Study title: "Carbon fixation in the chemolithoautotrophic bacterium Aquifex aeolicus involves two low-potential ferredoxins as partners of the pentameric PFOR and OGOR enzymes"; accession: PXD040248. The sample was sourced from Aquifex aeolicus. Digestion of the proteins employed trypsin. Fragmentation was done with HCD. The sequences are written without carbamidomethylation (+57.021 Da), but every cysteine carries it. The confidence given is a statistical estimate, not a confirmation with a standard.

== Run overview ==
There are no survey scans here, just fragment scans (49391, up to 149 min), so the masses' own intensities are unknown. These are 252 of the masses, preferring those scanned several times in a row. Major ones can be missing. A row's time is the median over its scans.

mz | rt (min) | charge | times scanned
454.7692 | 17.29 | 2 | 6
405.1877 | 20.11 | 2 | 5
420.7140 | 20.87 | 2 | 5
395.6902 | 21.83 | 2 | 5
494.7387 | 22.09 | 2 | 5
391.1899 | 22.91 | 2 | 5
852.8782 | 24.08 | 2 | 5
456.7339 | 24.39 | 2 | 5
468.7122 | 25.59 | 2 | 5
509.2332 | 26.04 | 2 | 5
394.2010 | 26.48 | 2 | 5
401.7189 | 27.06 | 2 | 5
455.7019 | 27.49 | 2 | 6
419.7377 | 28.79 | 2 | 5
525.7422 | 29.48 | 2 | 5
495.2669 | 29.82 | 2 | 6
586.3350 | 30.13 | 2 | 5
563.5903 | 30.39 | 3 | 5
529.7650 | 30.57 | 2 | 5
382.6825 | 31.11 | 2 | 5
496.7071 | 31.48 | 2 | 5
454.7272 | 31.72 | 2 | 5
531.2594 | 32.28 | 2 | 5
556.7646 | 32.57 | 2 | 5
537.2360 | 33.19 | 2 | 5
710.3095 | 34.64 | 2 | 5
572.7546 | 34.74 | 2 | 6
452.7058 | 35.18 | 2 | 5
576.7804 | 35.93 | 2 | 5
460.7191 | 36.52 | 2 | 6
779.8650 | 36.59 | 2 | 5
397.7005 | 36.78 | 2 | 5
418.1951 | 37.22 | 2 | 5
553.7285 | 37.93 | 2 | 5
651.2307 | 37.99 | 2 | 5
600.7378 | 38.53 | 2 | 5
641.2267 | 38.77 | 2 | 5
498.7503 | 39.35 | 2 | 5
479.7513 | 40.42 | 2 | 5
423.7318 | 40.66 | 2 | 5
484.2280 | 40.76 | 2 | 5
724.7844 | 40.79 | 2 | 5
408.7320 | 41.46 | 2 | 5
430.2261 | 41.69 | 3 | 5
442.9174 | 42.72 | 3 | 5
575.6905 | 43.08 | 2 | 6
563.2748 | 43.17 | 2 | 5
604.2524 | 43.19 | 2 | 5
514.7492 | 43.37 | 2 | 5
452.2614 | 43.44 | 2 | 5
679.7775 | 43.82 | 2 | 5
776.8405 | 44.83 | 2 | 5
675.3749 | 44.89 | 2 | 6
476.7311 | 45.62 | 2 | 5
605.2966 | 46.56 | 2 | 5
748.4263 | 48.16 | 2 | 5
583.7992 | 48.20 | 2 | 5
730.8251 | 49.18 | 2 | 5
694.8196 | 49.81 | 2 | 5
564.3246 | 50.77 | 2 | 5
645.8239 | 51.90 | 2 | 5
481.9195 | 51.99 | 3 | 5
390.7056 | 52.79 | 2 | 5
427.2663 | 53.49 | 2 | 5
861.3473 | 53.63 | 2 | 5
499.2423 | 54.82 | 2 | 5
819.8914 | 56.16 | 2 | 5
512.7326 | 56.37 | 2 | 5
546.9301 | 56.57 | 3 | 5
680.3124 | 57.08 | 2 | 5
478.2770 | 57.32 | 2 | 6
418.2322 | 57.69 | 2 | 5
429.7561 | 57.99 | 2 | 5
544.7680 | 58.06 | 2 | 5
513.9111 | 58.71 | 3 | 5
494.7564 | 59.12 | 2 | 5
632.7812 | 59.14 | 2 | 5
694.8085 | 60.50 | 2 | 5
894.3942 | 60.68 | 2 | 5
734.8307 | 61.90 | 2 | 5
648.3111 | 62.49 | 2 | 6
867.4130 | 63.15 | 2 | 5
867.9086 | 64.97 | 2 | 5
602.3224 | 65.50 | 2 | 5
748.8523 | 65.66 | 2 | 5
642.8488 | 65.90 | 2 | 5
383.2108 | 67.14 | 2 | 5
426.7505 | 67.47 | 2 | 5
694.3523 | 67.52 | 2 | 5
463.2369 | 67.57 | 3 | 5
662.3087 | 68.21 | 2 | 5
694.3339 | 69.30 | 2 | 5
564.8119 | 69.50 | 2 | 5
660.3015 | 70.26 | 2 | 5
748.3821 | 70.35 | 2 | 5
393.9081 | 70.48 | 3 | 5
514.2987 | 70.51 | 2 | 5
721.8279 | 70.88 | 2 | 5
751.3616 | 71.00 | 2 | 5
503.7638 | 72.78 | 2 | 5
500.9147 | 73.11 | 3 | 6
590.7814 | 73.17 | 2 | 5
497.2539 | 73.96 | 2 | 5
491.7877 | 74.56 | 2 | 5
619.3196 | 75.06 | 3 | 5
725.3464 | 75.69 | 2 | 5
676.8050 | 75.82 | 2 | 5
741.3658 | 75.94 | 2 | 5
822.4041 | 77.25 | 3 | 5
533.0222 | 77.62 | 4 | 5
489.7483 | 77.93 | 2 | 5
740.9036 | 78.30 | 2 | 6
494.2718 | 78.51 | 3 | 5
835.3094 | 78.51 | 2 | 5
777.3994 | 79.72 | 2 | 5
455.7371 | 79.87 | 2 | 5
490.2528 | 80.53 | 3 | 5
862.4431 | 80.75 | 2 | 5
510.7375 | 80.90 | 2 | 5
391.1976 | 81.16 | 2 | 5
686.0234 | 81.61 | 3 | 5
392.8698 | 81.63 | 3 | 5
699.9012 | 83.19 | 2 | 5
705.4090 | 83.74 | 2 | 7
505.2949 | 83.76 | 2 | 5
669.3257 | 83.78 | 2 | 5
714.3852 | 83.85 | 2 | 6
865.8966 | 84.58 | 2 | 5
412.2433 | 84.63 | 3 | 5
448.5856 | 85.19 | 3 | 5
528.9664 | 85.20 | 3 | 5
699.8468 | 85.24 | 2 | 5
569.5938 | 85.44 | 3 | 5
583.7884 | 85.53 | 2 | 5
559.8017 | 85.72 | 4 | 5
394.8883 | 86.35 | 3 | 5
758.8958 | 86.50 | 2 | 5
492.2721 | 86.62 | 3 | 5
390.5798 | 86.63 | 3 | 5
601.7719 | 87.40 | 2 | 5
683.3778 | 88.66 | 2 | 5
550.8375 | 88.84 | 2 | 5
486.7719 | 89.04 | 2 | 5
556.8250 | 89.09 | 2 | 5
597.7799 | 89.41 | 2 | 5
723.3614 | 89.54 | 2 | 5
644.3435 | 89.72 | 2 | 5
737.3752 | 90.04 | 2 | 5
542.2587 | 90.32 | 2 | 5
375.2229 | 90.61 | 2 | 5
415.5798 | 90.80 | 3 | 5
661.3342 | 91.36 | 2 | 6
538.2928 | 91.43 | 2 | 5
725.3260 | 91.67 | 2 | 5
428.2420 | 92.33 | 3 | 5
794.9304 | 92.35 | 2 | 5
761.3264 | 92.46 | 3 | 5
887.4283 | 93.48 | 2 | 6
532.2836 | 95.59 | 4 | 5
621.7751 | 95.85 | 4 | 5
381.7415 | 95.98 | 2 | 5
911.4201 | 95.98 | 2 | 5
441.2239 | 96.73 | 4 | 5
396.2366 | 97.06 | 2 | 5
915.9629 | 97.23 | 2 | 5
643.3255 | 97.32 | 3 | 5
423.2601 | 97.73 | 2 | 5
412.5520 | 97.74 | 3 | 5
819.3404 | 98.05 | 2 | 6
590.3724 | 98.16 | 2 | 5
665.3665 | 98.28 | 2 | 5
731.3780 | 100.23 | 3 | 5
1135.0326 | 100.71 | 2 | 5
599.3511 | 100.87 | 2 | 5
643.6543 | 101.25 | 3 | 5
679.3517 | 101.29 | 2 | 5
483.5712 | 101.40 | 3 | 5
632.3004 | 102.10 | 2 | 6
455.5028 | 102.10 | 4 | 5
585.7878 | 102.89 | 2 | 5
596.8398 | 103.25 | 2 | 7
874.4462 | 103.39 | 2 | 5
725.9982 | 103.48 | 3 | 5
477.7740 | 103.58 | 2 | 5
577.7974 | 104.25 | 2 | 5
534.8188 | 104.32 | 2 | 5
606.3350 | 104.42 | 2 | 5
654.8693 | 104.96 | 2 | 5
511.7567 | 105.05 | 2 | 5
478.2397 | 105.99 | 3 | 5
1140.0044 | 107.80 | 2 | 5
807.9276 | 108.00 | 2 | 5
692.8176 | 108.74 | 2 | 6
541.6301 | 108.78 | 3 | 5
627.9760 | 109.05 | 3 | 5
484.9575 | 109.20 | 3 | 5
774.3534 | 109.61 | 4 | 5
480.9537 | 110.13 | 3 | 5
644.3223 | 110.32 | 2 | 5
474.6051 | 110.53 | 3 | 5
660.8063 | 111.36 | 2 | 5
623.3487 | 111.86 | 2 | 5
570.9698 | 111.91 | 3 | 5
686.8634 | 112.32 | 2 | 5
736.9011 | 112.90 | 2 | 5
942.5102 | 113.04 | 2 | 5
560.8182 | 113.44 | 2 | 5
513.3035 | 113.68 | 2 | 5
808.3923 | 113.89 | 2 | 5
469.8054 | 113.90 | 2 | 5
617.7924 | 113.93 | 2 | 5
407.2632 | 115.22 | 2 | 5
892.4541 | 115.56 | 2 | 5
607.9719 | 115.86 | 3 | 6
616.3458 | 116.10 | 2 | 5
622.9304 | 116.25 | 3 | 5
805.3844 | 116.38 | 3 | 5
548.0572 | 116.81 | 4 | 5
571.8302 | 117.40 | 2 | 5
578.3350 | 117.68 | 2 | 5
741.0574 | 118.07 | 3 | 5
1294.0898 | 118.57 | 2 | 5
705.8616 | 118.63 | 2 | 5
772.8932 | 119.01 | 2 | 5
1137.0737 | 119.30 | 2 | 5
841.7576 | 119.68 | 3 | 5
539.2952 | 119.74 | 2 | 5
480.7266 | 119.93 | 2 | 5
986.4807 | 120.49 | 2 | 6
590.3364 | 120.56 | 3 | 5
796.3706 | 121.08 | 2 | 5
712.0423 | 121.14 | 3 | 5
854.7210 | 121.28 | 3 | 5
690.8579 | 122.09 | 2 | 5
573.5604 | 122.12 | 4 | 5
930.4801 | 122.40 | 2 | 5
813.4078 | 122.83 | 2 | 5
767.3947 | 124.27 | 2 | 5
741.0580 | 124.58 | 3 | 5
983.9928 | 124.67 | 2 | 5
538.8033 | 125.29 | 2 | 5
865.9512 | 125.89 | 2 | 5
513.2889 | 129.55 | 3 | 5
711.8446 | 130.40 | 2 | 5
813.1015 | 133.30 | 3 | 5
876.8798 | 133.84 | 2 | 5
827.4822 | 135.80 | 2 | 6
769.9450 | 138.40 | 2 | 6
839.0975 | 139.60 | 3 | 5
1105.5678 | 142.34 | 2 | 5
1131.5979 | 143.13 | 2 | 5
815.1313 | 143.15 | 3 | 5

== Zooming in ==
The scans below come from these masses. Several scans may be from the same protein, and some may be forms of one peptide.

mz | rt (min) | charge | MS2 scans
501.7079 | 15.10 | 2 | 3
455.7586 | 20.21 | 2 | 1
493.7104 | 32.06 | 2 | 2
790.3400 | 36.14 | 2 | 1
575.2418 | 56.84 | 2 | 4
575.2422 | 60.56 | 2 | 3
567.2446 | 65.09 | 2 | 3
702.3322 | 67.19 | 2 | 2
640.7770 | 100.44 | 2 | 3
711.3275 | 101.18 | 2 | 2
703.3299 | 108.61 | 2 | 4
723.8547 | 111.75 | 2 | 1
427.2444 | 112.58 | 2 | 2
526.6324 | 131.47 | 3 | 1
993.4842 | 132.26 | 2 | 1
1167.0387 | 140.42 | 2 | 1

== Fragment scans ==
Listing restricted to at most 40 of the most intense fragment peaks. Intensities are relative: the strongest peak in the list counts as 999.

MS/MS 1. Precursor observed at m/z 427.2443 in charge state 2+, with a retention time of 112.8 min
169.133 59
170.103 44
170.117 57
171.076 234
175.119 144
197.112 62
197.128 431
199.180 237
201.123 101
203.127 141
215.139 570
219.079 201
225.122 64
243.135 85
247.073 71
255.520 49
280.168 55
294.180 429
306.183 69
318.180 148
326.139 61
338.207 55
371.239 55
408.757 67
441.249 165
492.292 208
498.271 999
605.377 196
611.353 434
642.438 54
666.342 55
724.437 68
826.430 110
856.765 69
Proposed peptide: EIIGFFK
Match probability: 99%
Annotated peaks: 215.139 [a2+]; 225.122 [b2-H2O+]; 243.135 [b2+]; 294.180 [y2+]; 306.183 [y5++]; 318.180 [IGF internal]; 338.207 [b3-H2O+]; 441.249 [y3+]; 498.271 [y4+]; 611.353 [y5+]; 724.437 [y6+]

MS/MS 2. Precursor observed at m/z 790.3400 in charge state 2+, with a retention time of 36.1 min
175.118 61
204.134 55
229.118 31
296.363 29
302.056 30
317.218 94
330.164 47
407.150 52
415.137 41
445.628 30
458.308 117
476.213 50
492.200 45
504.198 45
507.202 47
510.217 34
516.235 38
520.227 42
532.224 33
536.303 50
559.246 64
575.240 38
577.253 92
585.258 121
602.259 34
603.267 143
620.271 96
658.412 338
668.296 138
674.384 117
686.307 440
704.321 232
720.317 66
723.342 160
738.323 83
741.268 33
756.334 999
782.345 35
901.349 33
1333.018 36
Proposed peptide: no confident match

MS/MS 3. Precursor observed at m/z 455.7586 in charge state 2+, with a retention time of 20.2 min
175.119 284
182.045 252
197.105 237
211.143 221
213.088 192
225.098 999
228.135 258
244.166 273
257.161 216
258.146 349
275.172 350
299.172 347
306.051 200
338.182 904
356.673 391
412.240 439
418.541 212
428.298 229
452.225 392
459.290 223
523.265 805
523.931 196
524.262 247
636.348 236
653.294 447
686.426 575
Proposed peptide: unassigned

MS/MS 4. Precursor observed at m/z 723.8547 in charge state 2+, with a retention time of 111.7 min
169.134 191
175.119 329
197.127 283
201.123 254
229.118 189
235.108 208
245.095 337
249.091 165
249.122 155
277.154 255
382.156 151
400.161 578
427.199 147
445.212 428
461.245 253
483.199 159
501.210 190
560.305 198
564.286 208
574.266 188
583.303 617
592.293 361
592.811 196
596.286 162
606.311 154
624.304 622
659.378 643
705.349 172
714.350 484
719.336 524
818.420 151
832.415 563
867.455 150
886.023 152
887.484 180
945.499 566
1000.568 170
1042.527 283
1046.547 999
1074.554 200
Proposed peptide: DFHTLIEEAQSR at M+1
Match probability: 99%
Annotated peaks: 175.119 [y1+]; 235.108 [a2+]; 245.095 [b2-H2O+]; 400.161 [b3+]; 461.245 [y4+]; 483.199 [b4-H2O+]; 501.210 [b4+]; 583.303 [y10-H2O++]; 596.286 [b5-H2O+]; 714.350 [precursor-H2O++]; 719.336 [y6+]; 832.415 [y7+]; 945.499 [y8+]; 1046.547 [y9+]

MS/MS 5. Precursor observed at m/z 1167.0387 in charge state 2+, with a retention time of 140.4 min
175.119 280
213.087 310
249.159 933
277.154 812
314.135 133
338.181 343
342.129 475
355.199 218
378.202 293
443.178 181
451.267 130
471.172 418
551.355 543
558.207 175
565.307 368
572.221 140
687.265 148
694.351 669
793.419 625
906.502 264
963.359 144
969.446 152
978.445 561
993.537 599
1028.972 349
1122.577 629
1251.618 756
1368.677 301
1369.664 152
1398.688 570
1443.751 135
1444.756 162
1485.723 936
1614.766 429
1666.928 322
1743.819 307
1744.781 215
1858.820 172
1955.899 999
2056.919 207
Proposed peptide: YITPDEESFEESLVENIYR
Match probability: 90%
Annotated peaks: 175.119 [y1+]; 213.087 [PD internal]; 249.159 [a2+]; 277.154 [b2+]; 314.135 [TPD internal]; 338.181 [y2+]; 342.129 [PDE internal]; 378.202 [b3+]; 443.178 [TPDE internal]; 451.267 [y3+]; 471.172 [PDEE internal]; 558.207 [PDEES internal]; 565.307 [y4+]; 694.351 [y5+]; 793.419 [y6+]; 906.502 [y7+]; 969.446 [y16-H2O++]; 978.445 [y16++]; 993.537 [y8+]; 1028.972 [y17++]; 1122.577 [y9+]; 1251.618 [y10+]; 1398.688 [y11+]; 1485.723 [y12+]; 1614.766 [y13+]; 1743.819 [y14+]; 1858.820 [y15+]; 1955.899 [y16+]; 2056.919 [y17+]

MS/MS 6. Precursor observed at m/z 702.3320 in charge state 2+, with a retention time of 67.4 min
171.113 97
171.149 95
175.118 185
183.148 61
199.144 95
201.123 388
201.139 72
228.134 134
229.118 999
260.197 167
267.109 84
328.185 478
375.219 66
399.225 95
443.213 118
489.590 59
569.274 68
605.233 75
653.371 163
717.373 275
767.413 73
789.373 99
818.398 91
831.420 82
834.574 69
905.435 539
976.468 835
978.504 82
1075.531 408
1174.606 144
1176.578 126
Proposed peptide: unidentified

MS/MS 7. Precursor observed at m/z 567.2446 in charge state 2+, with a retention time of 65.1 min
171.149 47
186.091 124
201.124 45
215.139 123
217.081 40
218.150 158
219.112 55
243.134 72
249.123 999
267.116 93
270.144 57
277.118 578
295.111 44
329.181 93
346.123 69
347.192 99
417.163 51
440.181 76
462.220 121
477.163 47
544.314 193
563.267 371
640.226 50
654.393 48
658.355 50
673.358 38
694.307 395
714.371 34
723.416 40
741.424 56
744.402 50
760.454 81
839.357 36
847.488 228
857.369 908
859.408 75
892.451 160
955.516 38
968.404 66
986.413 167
Proposed peptide: FEYMTDEAK
Match probability: 99%
Annotated peaks: 201.124 [y2-NH3+]; 217.081 [TD internal]; 218.150 [y2+]; 249.123 [a2+]; 267.116 [YM-CO internal]; 277.118 [b2+]; 295.111 [YM internal]; 329.181 [y3-H2O+]; 346.123 [TDE internal]; 347.192 [y3+]; 417.163 [TDEA internal]; 440.181 [b3+]; 462.220 [y4+]; 477.163 [MTDE internal]; 563.267 [y5+]; 694.307 [y6+]; 839.357 [y7-H2O+]; 857.369 [y7+]; 968.404 [y8-H2O+]; 986.413 [y8+]

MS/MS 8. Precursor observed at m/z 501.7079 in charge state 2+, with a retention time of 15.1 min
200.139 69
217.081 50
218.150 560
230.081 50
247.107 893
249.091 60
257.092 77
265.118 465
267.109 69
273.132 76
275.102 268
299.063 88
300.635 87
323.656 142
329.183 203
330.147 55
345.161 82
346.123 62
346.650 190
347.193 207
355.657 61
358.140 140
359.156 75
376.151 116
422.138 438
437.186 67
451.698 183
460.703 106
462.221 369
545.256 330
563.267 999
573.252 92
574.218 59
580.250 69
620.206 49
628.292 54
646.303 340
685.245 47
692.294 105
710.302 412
Compared with scan 7, this peptide measures about 131.07 Da lighter. Recurring here: that scan's y2+, y3+, y4+ and y5+.
Proposed peptide: EYM[+15.9949]TDEAK
Match probability: 99%
Annotated peaks: 200.139 [y2-H2O+]; 217.081 [TD internal]; 218.150 [y2+]; 249.091 [M[+15.9949]T internal]; 265.118 [a2+]; 273.132 [y5-H2O++]; 275.102 [b2-H2O+]; 323.656 [y6-CH4SO++]; 329.183 [y3-H2O+]; 346.123 [TDE internal]; 346.650 [y6-H2O++]; 347.193 [y3+]; 355.657 [y6++]; 376.151 [b3-CH4SO+]; 422.138 [b3-H2O+]; 437.186 [y7++]; 462.221 [y4+]; 545.256 [y5-H2O+]; 563.267 [y5+]; 646.303 [y6-CH4SO+]; 692.294 [y6-H2O+]; 710.302 [y6+]

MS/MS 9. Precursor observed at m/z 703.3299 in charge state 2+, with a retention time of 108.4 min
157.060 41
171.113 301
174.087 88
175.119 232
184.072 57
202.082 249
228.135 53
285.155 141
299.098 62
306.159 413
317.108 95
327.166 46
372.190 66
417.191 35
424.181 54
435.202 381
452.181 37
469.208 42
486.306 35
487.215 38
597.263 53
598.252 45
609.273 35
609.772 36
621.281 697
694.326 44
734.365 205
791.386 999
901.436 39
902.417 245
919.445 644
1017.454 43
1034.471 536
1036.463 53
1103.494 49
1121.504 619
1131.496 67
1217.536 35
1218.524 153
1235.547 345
Proposed peptide: GLNSDQGLWEMR
Match probability: 99%
Annotated peaks: 171.113 [b2+]; 174.087 [NS-CO internal]; 175.119 [y1+]; 184.072 [NS-H2O internal]; 202.082 [NS internal]; 228.135 [LN internal]; 285.155 [b3+]; 299.098 [NSD-H2O internal]; 306.159 [y2+]; 317.108 [NSD internal]; 372.190 [b4+]; 417.191 [y3-H2O+]; 435.202 [y3+]; 469.208 [b5-H2O+]; 487.215 [b5+]; 597.263 [b6-H2O+]; 598.252 [b6-NH3+]; 609.273 [y10-H2O++]; 609.772 [y10-H2O++ isotope]; 621.281 [y4+]; 694.326 [precursor-H2O++]; 734.365 [y5+]; 791.386 [y6+]; 901.436 [y7-H2O+]; 902.417 [y7-NH3+]; 919.445 [y7+]; 1017.454 [y8-NH3+]; 1034.471 [y8+]; 1103.494 [y9-H2O+]; 1121.504 [y9+]; 1217.536 [y10-H2O+]; 1218.524 [y10-NH3+]; 1235.547 [y10+]

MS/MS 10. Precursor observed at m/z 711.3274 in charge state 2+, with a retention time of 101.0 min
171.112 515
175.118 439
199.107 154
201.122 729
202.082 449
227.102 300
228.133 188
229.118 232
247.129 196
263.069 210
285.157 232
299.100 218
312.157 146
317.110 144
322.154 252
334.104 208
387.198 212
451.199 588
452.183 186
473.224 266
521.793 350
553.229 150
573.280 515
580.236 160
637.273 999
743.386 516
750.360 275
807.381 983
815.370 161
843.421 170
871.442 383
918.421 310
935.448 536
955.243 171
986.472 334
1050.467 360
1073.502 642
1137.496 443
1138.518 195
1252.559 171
Relative to scan 9, the neutral mass is about 16.00 Da heavier. The peaks in common include that scan's b2+, b3+ and y1+. Moved by the same mass: that scan's y2+ to 322.154, y3+ to 451.199, y4+ to 637.273, y5+ to 750.360, y6+ to 807.381.
Proposed peptide: GLNSDQGLWEM[+15.9949]R
Match probability: 99%
Annotated peaks: 171.112 [b2+]; 175.118 [y1+]; 202.082 [NS internal]; 228.133 [LN internal]; 285.157 [b3+]; 299.100 [NSD-H2O internal]; 317.110 [NSD internal]; 322.154 [y2+]; 387.198 [y3-CH4SO+]; 451.199 [y3+]; 573.280 [y4-CH4SO+]; 637.273 [y4+]; 743.386 [y6-CH4SO+]; 750.360 [y5+]; 807.381 [y6+]; 871.442 [y7-CH4SO+]; 918.421 [y7-NH3+]; 935.448 [y7+]; 986.472 [y8-CH4SO+]; 1050.467 [y8+]; 1073.502 [y9-CH4SO+]; 1137.496 [y9+]

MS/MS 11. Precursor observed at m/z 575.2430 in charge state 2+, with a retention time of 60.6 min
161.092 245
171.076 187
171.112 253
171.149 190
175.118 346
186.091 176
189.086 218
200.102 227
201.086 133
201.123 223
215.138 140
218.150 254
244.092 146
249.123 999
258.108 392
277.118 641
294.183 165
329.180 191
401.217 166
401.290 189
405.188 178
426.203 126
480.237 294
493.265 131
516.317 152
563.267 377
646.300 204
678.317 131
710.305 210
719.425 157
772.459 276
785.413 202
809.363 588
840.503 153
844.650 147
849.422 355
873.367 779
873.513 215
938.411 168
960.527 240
Compared with scan 7, this peptide measures about 16.00 Da heavier. Shared peaks include scan 7's b2+, y2+ and y5+. Shifted by that mass: that scan's y6+ to 710.305, y7+ to 873.367.
Proposed peptide: FEYM[+15.9949]TDEAK
Match probability: 99%
Annotated peaks: 201.123 [y2-NH3+]; 218.150 [y2+]; 249.123 [a2+]; 277.118 [b2+]; 329.180 [y3-H2O+]; 563.267 [y5+]; 710.305 [y6+]; 809.363 [y7-CH4SO+]; 873.367 [y7+]; 938.411 [y8-CH4SO+]

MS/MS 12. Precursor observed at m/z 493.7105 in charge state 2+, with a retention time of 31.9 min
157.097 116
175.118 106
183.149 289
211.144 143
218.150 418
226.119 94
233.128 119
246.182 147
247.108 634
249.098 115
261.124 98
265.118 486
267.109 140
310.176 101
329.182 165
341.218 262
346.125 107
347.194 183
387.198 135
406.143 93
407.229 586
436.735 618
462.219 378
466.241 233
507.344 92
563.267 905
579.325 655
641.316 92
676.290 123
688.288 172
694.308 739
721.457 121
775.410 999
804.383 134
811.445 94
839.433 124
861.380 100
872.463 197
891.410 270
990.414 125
Relative to scan 8, the neutral mass is about 15.99 Da lighter. Shared peaks include that scan's y2+, y3+, y4+ and y5+. Shifted by that mass: scan 8's y6+ to 694.308.
Proposed peptide: EYMTDEAK
Match probability: 99%
Annotated peaks: 218.150 [y2+]; 265.118 [a2+]; 329.182 [y3-H2O+]; 346.125 [TDE internal]; 347.194 [y3+]; 406.143 [b3-H2O+]; 462.219 [y4+]; 563.267 [y5+]; 676.290 [y6-H2O+]; 694.308 [y6+]

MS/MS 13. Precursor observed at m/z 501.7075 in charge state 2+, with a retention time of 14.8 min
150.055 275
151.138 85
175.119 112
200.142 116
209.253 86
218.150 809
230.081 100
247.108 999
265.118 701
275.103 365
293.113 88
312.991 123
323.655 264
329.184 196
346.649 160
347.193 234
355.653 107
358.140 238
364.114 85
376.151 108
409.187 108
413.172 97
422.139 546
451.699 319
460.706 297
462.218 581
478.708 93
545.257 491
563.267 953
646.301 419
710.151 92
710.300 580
The same precursor as scan 8 and at about the same time. Recurring here: that scan's y2+, y3+, y4+, y5+, y6+ and y6++.
Proposed peptide: EYM[+15.9949]TDEAK
Match probability: 99%
Annotated peaks: 218.150 [y2+]; 265.118 [a2+]; 275.103 [b2-H2O+]; 293.113 [b2+]; 323.655 [y6-CH4SO++]; 329.184 [y3-H2O+]; 346.649 [y6-H2O++]; 347.193 [y3+]; 355.653 [y6++]; 364.114 [M[+15.9949]TD internal]; 376.151 [b3-CH4SO+]; 422.139 [b3-H2O+]; 462.218 [y4+]; 545.257 [y5-H2O+]; 563.267 [y5+]; 646.301 [y6-CH4SO+]; 710.300 [y6+]

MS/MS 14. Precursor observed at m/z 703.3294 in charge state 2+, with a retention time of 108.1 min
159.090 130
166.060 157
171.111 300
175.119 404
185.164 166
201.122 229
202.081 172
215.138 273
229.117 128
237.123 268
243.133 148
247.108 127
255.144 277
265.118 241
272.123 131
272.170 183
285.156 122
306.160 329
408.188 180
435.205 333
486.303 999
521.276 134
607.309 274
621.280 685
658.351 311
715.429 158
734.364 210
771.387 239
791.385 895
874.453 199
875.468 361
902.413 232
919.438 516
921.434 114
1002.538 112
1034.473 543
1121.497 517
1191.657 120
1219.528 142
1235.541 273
The same precursor as scan 9 and at about the same time. Shared peaks include scan 9's y3+, y4+, y5+, y6+, y7+, y8+, y9+ and y10+.
Proposed peptide: GLNSDQGLWEMR
Match probability: 99%
Annotated peaks: 159.090 [Imm-W]; 171.111 [b2+]; 175.119 [y1+]; 202.081 [NS internal]; 285.156 [b3+]; 306.160 [y2+]; 435.205 [y3+]; 621.280 [y4+]; 734.364 [y5+]; 791.385 [y6+]; 902.413 [y7-NH3+]; 919.438 [y7+]; 1034.473 [y8+]; 1121.497 [y9+]; 1235.541 [y10+]

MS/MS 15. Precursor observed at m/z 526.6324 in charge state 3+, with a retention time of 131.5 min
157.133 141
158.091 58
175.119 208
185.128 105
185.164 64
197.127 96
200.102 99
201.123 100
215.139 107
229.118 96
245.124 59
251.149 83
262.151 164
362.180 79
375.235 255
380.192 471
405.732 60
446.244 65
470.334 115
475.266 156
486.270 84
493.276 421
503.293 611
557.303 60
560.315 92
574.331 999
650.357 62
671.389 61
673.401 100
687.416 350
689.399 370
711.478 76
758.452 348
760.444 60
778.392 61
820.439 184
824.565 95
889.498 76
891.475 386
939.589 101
Proposed peptide: ELHIPVMALAQLSR
Match probability: 99%
Annotated peaks: 157.133 [AL-CO internal]; 158.091 [y1-NH3+]; 175.119 [y1+]; 185.128 [AL internal]; 197.127 [PV internal]; 200.102 [AQ internal]; 201.123 [LS internal]; 215.139 [a2+]; 245.124 [y2-NH3+]; 251.149 [LH internal]; 262.151 [y2+]; 362.180 [b3-H2O+]; 375.235 [y3+]; 380.192 [b3+]; 446.244 [b8++]; 475.266 [b4-H2O+]; 486.270 [y4-NH3+]; 493.276 [b4+]; 503.293 [y4+]; 557.303 [y5-NH3+]; 574.331 [y5+]; 650.357 [b12-NH3++]; 671.389 [b6-H2O+]; 687.416 [y6+]; 689.399 [b6+]; 758.452 [y7+]; 820.439 [b7+]; 889.498 [y8+]; 891.475 [b8+]

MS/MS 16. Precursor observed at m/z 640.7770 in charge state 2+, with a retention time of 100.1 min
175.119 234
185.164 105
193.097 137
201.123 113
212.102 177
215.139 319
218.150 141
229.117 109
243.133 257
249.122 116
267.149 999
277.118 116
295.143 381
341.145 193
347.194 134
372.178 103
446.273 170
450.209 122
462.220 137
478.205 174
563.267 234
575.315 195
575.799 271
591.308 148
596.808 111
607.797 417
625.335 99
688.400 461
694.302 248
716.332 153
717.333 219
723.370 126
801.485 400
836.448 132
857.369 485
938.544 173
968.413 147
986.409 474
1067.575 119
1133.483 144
Against scan 7, the neutral mass is about 147.06 Da heavier. Recurring here: that scan's y2+, y3+, y4+, y5+, y6+, y7+ and y8+.
Proposed peptide: FFEYMTDEAK
Match probability: 99%
Annotated peaks: 201.123 [y2-NH3+]; 218.150 [y2+]; 249.122 [FE-CO internal]; 267.149 [a2+]; 277.118 [FE internal]; 295.143 [b2+]; 347.194 [y3+]; 462.220 [y4+]; 563.267 [y5+]; 694.302 [y6+]; 857.369 [y7+]; 968.413 [y8-H2O+]; 986.409 [y8+]; 1133.483 [y9+]

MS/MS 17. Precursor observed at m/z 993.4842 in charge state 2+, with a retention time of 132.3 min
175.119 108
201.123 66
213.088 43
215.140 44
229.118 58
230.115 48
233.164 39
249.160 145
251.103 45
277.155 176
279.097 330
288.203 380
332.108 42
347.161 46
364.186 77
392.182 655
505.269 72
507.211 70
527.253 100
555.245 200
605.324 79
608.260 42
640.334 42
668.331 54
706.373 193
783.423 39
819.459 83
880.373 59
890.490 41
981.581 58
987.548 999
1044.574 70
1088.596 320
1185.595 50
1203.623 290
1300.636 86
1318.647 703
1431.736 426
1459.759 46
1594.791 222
Proposed peptide: YDIYLDDTPALTTTDLR
Match probability: 99%
Annotated peaks: 175.119 [y1+]; 201.123 [DI-CO internal]; 215.140 [LT internal]; 229.118 [DI internal]; 249.160 [IY-CO internal]; 251.103 [a2+]; 277.155 [IY internal]; 279.097 [b2+]; 288.203 [y2+]; 332.108 [DDT internal]; 364.186 [a3+]; 392.182 [b3+]; 505.269 [DIYL internal]; 507.211 [YLDD internal]; 527.253 [a4+]; 555.245 [b4+]; 605.324 [y5+]; 640.334 [a5+]; 668.331 [b5+]; 706.373 [y6+]; 819.459 [y7+]; 880.373 [b7-H2O+]; 890.490 [y8+]; 987.548 [y9+]; 1088.596 [y10+]; 1203.623 [y11+]; 1300.636 [y12-H2O+]; 1318.647 [y12+]; 1431.736 [y13+]; 1594.791 [y14+]

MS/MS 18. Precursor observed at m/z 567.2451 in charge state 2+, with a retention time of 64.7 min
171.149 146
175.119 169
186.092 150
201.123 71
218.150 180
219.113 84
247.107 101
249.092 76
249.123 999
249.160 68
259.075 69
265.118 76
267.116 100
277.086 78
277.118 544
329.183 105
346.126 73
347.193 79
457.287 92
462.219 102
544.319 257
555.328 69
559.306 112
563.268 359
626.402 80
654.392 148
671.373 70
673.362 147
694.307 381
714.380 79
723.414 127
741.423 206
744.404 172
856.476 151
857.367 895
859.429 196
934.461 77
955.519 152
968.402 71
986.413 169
The same precursor as scan 7 and at about the same time. Shared peaks include scan 7's b2+, y2+, y3+, y4+, y5+, y6+, y7+ and y8+.
Proposed peptide: FEYMTDEAK
Match probability: 99%
Annotated peaks: 201.123 [y2-NH3+]; 218.150 [y2+]; 249.123 [a2+]; 277.118 [b2+]; 329.183 [y3-H2O+]; 346.126 [TDE internal]; 347.193 [y3+]; 462.219 [y4+]; 563.268 [y5+]; 694.307 [y6+]; 857.367 [y7+]; 968.402 [y8-H2O+]; 986.413 [y8+]

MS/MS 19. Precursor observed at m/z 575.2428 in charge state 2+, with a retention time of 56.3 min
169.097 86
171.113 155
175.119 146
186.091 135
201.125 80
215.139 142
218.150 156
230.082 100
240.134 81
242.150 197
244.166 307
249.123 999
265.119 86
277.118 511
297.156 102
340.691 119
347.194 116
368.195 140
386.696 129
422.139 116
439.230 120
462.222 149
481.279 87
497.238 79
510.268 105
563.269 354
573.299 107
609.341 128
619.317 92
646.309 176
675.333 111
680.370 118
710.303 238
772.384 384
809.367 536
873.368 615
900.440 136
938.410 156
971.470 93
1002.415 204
Same precursor as scan 11, but 4 min earlier. Shared peaks include scan 11's b2+, y2+, y5+, y6+ and y7+.
Proposed peptide: FEYM[+15.9949]TDEAK
Match probability: 99%
Annotated peaks: 201.125 [y2-NH3+]; 218.150 [y2+]; 249.123 [a2+]; 277.118 [b2+]; 347.194 [y3+]; 462.222 [y4+]; 563.269 [y5+]; 646.309 [y6-CH4SO+]; 710.303 [y6+]; 809.367 [y7-CH4SO+]; 873.368 [y7+]; 938.410 [y8-CH4SO+]; 1002.415 [y8+]

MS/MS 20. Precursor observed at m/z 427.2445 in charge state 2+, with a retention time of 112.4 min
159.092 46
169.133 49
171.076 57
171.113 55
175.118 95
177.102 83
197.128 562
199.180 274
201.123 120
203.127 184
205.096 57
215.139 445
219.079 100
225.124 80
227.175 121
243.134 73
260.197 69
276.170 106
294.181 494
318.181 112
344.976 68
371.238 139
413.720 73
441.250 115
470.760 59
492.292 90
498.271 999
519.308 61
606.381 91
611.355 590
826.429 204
The same precursor as scan 1 and at about the same time. The peaks in common include scan 1's b2+, y2+, y3+, y4+ and y5+.
Proposed peptide: EIIGFFK
Match probability: 98%
Annotated peaks: 171.113 [IG internal]; 177.102 [GF-CO internal]; 199.180 [II-CO internal]; 205.096 [GF internal]; 215.139 [a2+]; 225.124 [b2-H2O+]; 227.175 [II internal]; 243.134 [b2+]; 276.170 [y2-H2O+]; 294.181 [y2+]; 318.181 [IGF internal]; 441.250 [y3+]; 498.271 [y4+]; 611.355 [y5+]

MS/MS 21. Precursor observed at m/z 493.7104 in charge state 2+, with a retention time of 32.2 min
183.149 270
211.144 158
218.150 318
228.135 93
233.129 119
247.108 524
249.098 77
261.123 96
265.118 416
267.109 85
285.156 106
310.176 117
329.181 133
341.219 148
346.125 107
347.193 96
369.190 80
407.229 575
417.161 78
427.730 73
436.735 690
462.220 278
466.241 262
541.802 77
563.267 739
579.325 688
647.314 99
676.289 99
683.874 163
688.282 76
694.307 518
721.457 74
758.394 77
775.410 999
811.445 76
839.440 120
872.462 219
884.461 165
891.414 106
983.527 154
The same precursor as scan 12 and at about the same time. Recurring here: scan 12's y2+, y3+, y4+, y5+ and y6+.
Proposed peptide: EYMTDEAK
Match probability: 99%
Annotated peaks: 218.150 [y2+]; 265.118 [a2+]; 329.181 [y3-H2O+]; 346.125 [TDE internal]; 347.193 [y3+]; 417.161 [TDEA internal]; 462.220 [y4+]; 563.267 [y5+]; 694.307 [y6+]

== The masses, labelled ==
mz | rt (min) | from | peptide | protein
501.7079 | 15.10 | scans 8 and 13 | EYM[+15.9949]TDEAK | forB1
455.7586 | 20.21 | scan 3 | unlabelled | -
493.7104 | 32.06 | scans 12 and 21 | EYMTDEAK | forB1
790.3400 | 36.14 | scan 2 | unlabelled | -
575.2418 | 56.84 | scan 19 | FEYM[+15.9949]TDEAK | forB1
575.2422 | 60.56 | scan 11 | FEYM[+15.9949]TDEAK | forB1
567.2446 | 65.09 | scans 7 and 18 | FEYMTDEAK | forB1
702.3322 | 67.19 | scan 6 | unlabelled | -
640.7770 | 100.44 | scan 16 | FFEYMTDEAK | forB1
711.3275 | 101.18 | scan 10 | GLNSDQGLWEM[+15.9949]R | forB1
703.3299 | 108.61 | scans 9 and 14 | GLNSDQGLWEMR | forB1
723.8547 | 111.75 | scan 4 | DFHTLIEEAQSR at M+1 | dnaB
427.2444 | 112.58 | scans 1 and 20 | EIIGFFK | CRISPR associated protein Cas6 C-terminal domain-containing protein (O66704)
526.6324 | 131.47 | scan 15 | ELHIPVMALAQLSR | dnaB
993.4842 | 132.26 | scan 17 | YDIYLDDTPALTTTDLR | dnaB
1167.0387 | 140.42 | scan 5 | YITPDEESFEESLVENIYR | CRISPR associated protein Cas6 C-terminal domain-containing protein (O66704)

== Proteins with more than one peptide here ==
- Scans 1, 5 and 20: 2 peptides of CRISPR associated protein Cas6 C-terminal domain-containing protein (aq_383, O66704). These scans cover residues 117-123 and 145-163 of its 247 residues.
- Scans 4, 15 and 17: 3 peptides of Replicative DNA helicase (dnaB, O67450). These scans cover residues 131-142, 282-298 and 347-360 of its 468 residues.
- Scans 7, 8, 9, 10, 11, 12, 13, 14, 16, 18, 19 and 21: 4 peptides of Ferredoxin oxidoreductase beta subunit (forB1, O67255). These scans cover residues 245-256 and 265-274 of its 286 residues.